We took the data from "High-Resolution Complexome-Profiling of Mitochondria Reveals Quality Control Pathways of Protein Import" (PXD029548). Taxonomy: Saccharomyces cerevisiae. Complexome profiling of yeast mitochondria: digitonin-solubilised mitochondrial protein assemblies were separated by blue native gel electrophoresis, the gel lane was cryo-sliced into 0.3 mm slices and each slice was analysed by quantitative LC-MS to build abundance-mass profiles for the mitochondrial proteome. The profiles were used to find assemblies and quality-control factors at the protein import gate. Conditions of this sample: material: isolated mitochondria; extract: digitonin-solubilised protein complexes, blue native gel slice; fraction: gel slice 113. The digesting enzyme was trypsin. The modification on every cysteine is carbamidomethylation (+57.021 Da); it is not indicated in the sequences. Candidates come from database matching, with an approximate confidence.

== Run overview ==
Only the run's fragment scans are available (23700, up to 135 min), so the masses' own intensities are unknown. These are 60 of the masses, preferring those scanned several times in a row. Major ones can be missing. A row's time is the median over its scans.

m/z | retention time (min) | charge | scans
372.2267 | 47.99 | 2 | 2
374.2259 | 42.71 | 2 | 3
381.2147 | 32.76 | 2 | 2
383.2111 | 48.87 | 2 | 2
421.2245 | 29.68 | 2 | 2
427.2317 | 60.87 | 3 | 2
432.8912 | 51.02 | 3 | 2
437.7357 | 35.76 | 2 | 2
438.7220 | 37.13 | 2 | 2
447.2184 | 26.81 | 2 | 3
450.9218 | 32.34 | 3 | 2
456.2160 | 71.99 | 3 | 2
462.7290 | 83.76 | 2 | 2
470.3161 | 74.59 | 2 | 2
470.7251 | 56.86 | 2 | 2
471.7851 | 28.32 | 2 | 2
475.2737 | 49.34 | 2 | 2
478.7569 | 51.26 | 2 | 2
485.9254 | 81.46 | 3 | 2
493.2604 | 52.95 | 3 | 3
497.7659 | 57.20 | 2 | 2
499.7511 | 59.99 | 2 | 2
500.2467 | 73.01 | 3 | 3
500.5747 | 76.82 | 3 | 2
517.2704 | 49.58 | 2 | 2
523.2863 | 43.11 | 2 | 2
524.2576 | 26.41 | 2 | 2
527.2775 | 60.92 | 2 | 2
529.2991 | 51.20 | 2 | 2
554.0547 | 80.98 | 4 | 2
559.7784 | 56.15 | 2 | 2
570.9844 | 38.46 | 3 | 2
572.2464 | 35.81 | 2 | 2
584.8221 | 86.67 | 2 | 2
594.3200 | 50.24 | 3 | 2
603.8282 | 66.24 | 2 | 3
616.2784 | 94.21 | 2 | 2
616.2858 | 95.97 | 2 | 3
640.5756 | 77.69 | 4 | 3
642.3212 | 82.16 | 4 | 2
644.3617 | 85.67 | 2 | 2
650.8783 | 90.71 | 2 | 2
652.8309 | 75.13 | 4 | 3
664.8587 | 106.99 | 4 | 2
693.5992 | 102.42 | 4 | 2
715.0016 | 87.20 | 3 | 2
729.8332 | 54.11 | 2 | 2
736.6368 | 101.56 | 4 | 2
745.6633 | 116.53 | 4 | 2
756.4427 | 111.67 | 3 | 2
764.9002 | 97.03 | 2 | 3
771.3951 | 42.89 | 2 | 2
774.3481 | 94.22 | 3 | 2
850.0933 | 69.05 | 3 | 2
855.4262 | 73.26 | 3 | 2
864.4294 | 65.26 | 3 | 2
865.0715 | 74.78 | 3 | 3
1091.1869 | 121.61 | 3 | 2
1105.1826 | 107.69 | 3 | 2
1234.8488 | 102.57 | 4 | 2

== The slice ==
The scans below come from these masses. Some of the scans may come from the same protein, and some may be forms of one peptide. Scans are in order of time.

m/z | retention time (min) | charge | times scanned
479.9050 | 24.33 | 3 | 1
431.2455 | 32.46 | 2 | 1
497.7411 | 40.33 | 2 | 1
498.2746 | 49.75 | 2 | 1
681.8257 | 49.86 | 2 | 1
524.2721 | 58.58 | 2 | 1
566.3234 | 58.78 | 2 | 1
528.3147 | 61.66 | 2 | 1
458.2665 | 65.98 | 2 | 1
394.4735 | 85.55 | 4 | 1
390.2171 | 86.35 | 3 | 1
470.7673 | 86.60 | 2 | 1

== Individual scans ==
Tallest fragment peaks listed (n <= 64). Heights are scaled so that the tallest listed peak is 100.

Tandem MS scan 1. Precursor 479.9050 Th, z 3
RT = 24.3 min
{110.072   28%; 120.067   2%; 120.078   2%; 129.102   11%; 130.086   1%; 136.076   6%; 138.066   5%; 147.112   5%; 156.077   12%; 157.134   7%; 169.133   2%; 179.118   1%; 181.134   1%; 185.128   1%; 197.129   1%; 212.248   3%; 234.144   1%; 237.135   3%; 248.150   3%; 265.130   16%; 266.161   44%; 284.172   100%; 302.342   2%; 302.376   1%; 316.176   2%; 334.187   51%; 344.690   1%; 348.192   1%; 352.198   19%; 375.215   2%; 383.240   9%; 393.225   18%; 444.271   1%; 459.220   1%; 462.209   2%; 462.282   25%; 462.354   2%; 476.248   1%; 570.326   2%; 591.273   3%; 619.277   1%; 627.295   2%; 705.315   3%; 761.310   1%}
Candidate: ALKEQYNDQNSK 0.90
Source protein: Serine--tRNA ligase, mitochondrial (DIA4, P38705)
Assigned peaks:
m/z 129.102: y(1)-H2O
m/z 130.086: y(1)-NH3
m/z 136.076: immonium Y
m/z 147.112: y(1)
m/z 157.134: a(2)
m/z 185.128: b(2)
m/z 234.144: y(2)
m/z 348.192: y(3)
m/z 459.220: y(4)-NH3
m/z 476.248: y(4)
m/z 570.326: b(5)
m/z 591.273: y(5)
m/z 627.295: y(10) 2+
m/z 705.315: y(6)

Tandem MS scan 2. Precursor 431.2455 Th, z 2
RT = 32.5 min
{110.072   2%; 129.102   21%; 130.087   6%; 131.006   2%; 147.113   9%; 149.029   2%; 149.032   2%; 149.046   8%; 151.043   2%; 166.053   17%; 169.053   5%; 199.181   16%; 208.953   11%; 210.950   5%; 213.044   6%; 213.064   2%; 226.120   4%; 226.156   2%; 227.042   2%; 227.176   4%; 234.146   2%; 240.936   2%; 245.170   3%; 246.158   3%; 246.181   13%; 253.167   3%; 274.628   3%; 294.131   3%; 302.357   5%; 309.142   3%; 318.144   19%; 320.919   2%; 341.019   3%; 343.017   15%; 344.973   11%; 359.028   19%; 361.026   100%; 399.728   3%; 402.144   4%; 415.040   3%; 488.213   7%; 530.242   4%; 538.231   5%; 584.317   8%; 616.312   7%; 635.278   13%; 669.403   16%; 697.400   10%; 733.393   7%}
Candidate: KPQFDVK 0.90
Source protein: Serine--tRNA ligase, mitochondrial (DIA4, P38705)
Assigned peaks:
m/z 129.102: y(1)-H2O
m/z 130.087: y(1)-NH3
m/z 147.113: y(1)
m/z 226.156: b(2)
m/z 246.181: y(2)
m/z 616.312: b(5)
m/z 733.393: y(6)

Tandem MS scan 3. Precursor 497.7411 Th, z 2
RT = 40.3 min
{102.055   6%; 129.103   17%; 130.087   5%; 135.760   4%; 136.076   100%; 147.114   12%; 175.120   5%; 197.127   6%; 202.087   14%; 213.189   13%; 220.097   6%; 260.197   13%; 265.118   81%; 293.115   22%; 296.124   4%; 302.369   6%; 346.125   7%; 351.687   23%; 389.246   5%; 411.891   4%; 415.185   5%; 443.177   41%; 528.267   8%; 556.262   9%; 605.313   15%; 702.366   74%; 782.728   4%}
Candidate: YEPSEEIK 0.98
Source protein: ATP-dependent RNA helicase MSS116, mitochondrial (MSS116, P15424)
Assigned peaks:
m/z 102.055: immonium E
m/z 129.103: y(1)-H2O
m/z 130.087: y(1)-NH3
m/z 136.076: immonium Y
m/z 147.114: y(1)
m/z 260.197: y(2)
m/z 265.118: a(2)
m/z 293.115: b(2)
m/z 346.125: SEE internal
m/z 351.687: y(6) 2+
m/z 389.246: y(3)
m/z 443.177: EPSE internal
m/z 556.262: PSEEI internal
m/z 605.313: y(5)
m/z 702.366: y(6)

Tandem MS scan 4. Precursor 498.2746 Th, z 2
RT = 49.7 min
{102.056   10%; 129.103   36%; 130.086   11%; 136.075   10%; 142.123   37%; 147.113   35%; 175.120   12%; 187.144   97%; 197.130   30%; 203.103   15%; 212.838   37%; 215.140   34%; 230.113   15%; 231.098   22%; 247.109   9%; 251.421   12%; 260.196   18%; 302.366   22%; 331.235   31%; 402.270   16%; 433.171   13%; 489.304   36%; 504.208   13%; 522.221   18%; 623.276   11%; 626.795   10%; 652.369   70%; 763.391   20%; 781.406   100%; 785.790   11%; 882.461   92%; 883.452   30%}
Candidate: ITEYSAALK 0.99
Source protein: Serine--tRNA ligase, mitochondrial (DIA4, P38705)
Assigned peaks:
m/z 102.056: immonium E
m/z 129.103: y(1)-H2O
m/z 130.086: y(1)-NH3
m/z 136.075: immonium Y
m/z 147.113: y(1)
m/z 187.144: a(2)
m/z 197.130: b(2)-H2O
m/z 203.103: TE-CO internal
m/z 215.140: b(2)
m/z 230.113: SAA internal
m/z 231.098: TE internal
m/z 260.196: y(2)
m/z 331.235: y(3)
m/z 402.270: y(4)
m/z 489.304: y(5)
m/z 652.369: y(6)
m/z 781.406: y(7)
m/z 882.461: y(8)

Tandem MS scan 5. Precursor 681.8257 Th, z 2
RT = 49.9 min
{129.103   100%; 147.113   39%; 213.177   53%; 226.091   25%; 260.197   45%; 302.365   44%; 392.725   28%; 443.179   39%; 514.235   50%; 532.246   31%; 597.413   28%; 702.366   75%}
Compared with scan 3, this peptide measures about 368.17 Da heavier. Shared peaks include scan 3's y(1), y(2) and y(6).
Candidate: (-17.03)-QEKYEPSEEIK 0.90
Source protein: ATP-dependent RNA helicase MSS116, mitochondrial (MSS116, P15424)
Assigned peaks:
m/z 129.103: y(1)-H2O
m/z 147.113: y(1)
m/z 260.197: y(2)
m/z 443.179: EPSE internal
m/z 514.235: b(4)-H2O
m/z 532.246: b(4)
m/z 702.366: y(6)

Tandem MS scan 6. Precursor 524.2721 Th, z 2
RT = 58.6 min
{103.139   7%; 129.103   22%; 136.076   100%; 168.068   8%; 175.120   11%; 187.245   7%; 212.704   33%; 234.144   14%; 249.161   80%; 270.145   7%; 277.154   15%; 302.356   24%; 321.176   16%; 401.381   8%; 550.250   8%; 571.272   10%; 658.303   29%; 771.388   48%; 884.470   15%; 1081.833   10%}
Candidate: YLLSSYSSK 0.99
Source protein: Mitochondrial translation factor ATP22 (ATP22, P50273)
Assigned peaks:
m/z 129.103: y(1)-H2O
m/z 136.076: immonium Y
m/z 234.144: y(2)
m/z 249.161: a(2)
m/z 277.154: b(2)
m/z 321.176: y(3)
m/z 571.272: y(5)
m/z 658.303: y(6)
m/z 771.388: y(7)
m/z 884.470: y(8)

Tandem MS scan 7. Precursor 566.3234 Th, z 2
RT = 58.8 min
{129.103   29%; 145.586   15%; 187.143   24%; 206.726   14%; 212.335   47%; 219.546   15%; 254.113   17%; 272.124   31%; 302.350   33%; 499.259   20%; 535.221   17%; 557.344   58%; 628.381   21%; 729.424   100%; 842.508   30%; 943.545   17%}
Candidate: STTLTAPTLAR 0.99
Source protein: Mitochondrial translation factor ATP22 (ATP22, P50273)
Assigned peaks:
m/z 272.124: b(3)-H2O
m/z 557.344: y(5)
m/z 628.381: y(6)
m/z 729.424: y(7)
m/z 842.508: y(8)
m/z 943.545: y(9)

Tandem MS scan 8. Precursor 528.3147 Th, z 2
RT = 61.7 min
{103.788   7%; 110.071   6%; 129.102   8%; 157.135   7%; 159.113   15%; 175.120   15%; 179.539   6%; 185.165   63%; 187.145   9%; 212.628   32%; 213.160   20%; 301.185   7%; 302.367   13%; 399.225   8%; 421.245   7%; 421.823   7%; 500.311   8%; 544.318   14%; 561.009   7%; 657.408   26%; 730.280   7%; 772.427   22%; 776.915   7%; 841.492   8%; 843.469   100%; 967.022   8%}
Candidate: VIADIQIQR 0.99
Source protein: Serine--tRNA ligase, mitochondrial (DIA4, P38705)
Assigned peaks:
m/z 175.120: y(1)
m/z 185.165: a(2)
m/z 213.160: b(2)
m/z 399.225: b(4)
m/z 544.318: y(4)
m/z 657.408: y(5)
m/z 772.427: y(6)
m/z 843.469: y(7)

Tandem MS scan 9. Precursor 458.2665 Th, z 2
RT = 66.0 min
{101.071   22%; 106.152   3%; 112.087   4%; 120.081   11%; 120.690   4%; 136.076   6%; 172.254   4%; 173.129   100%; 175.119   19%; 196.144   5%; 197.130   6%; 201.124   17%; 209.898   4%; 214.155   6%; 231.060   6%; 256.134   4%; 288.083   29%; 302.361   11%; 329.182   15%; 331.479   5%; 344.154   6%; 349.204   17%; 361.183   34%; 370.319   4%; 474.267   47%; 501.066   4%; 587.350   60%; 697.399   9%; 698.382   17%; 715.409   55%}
Candidate: SLQLLGER 0.99
Source protein: Serine--tRNA ligase, mitochondrial (DIA4, P38705)
Assigned peaks:
m/z 101.071: immonium Q
m/z 112.087: immonium R-NH3
m/z 173.129: a(2)
m/z 175.119: y(1)
m/z 201.124: b(2)
m/z 329.182: b(3)
m/z 344.154: y(3)-NH3
m/z 349.204: y(6)-H2O 2+
m/z 361.183: y(3)
m/z 474.267: y(4)
m/z 587.350: y(5)
m/z 697.399: y(6)-H2O
m/z 698.382: y(6)-NH3
m/z 715.409: y(6)

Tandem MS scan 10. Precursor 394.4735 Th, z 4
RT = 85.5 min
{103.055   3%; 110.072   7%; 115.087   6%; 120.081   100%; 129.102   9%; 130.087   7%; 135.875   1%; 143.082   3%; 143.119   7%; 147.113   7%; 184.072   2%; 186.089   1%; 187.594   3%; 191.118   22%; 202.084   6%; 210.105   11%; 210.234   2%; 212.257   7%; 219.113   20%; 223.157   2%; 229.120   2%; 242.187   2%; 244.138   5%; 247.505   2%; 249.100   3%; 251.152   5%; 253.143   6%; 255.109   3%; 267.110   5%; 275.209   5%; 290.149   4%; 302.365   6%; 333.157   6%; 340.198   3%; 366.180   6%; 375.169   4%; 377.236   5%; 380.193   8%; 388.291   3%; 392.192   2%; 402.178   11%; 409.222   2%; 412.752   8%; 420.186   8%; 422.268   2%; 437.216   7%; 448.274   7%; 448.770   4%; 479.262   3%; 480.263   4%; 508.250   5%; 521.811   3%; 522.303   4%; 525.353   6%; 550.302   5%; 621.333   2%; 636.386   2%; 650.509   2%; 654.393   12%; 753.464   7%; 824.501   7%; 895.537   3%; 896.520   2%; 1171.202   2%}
Candidate: FANSIFAAVEHIKK 0.99
Source protein: ATP-dependent RNA helicase MSS116, mitochondrial (MSS116, P15424)
Assigned peaks:
m/z 110.072: immonium H
m/z 115.087: AA-CO internal
m/z 120.081: immonium F
m/z 129.102: y(1)-H2O
m/z 130.087: y(1)-NH3
m/z 143.082: AA internal
m/z 147.113: y(1)
m/z 184.072: NS-H2O internal
m/z 186.089: AN internal
m/z 191.118: a(2)
m/z 202.084: NS internal
m/z 219.113: b(2)
m/z 223.157: HI-CO internal
m/z 229.120: VE internal
m/z 242.187: IK internal
m/z 249.100: EH-H2O internal
m/z 251.152: HI internal
m/z 267.110: EH internal
m/z 275.209: y(2)
m/z 290.149: FAA internal
m/z 333.157: b(3)
m/z 366.180: VEH internal
m/z 377.236: y(6) 2+
m/z 380.193: EHI internal
m/z 388.291: y(3)
m/z 392.192: a(4)
m/z 402.178: b(4)-H2O
m/z 412.752: y(7) 2+
m/z 420.186: b(4)
m/z 437.216: AVEH internal
m/z 448.274: y(8) 2+
m/z 479.262: VEHI internal
m/z 521.811: y(9) 2+
m/z 525.353: y(4)
m/z 636.386: y(5)-H2O
m/z 654.393: y(5)
m/z 753.464: y(6)
m/z 824.501: y(7)
m/z 895.537: y(8)

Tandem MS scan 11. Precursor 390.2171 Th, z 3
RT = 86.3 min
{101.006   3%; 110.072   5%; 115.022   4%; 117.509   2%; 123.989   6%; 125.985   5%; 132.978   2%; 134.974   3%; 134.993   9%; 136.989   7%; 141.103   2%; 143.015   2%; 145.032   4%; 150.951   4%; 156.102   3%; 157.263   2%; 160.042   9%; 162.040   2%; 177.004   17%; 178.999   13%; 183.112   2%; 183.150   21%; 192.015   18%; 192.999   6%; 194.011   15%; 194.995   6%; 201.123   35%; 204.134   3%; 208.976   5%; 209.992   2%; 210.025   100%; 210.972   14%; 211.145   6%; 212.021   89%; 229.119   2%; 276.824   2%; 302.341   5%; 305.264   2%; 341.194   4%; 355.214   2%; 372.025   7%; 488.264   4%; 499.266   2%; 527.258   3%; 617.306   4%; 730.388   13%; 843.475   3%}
Candidate: DLPILEFHGK 0.99
Source protein: ATP-dependent RNA helicase MSS116, mitochondrial (MSS116, P15424)
Assigned peaks:
m/z 110.072: immonium H
m/z 201.123: a(2)
m/z 204.134: y(2)
m/z 229.119: b(2)
m/z 341.194: y(3)
m/z 488.264: y(4)
m/z 617.306: y(5)
m/z 730.388: y(6)
m/z 843.475: y(7)

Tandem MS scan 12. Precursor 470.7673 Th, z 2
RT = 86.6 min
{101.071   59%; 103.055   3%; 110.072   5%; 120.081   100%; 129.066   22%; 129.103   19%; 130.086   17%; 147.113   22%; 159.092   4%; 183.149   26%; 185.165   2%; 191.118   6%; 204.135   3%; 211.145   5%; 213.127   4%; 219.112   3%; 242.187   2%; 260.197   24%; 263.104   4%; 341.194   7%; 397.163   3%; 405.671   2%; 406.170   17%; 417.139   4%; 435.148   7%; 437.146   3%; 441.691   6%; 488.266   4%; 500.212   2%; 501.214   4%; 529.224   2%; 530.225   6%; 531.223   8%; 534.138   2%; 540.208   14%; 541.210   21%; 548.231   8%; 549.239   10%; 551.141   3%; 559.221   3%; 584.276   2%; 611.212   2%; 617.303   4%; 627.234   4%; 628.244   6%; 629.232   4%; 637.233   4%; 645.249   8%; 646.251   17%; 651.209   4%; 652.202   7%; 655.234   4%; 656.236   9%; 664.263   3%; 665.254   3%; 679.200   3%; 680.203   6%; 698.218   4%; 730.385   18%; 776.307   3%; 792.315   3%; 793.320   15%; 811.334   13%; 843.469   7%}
Relative to scan 11, the neutral mass is about 228.11 Da lighter. The peaks in common include scan 11's y(2), y(3), y(4), y(5), y(6) and y(7).
Candidate: PILEFHGK 0.99
Source protein: ATP-dependent RNA helicase MSS116, mitochondrial (MSS116, P15424)
Assigned peaks:
m/z 110.072: immonium H
m/z 120.081: immonium F
m/z 129.103: y(1)-H2O
m/z 130.086: y(1)-NH3
m/z 147.113: y(1)
m/z 183.149: a(2)
m/z 204.135: y(2)
m/z 211.145: b(2)
m/z 341.194: y(3)
m/z 488.266: y(4)
m/z 617.303: y(5)
m/z 730.385: y(6)
m/z 843.469: y(7)

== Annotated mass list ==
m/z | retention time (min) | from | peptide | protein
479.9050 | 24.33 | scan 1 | ALKEQYNDQNSK | DIA4
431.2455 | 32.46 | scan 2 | KPQFDVK | DIA4
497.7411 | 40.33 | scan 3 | YEPSEEIK | MSS116
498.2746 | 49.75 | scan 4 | ITEYSAALK | DIA4
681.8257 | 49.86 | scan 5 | (-17.03)-QEKYEPSEEIK | MSS116
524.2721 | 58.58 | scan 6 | YLLSSYSSK | ATP22
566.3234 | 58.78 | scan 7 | STTLTAPTLAR | ATP22
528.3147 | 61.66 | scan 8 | VIADIQIQR | DIA4
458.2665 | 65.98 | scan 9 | SLQLLGER | DIA4
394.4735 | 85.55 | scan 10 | FANSIFAAVEHIKK | MSS116
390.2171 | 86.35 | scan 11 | DLPILEFHGK | MSS116
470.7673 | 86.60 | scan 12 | PILEFHGK | MSS116

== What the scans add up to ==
- Scans 1, 2, 4, 8 and 9: 5 peptides of Serine--tRNA ligase, mitochondrial (DIA4, P38705). These scans cover residues 18-24, 51-58, 68-76 and 90-110 of its 446 residues.
- Scans 3, 5, 10, 11 and 12: 5 peptides of ATP-dependent RNA helicase MSS116, mitochondrial (MSS116, P15424). These scans cover residues 352-365, 400-409 and 502-512 of its 664 residues.
- Scans 6 and 7: 2 peptides of Mitochondrial translation factor ATP22 (ATP22, P50273). These scans cover residues 387-395 and 415-425 of its 684 residues.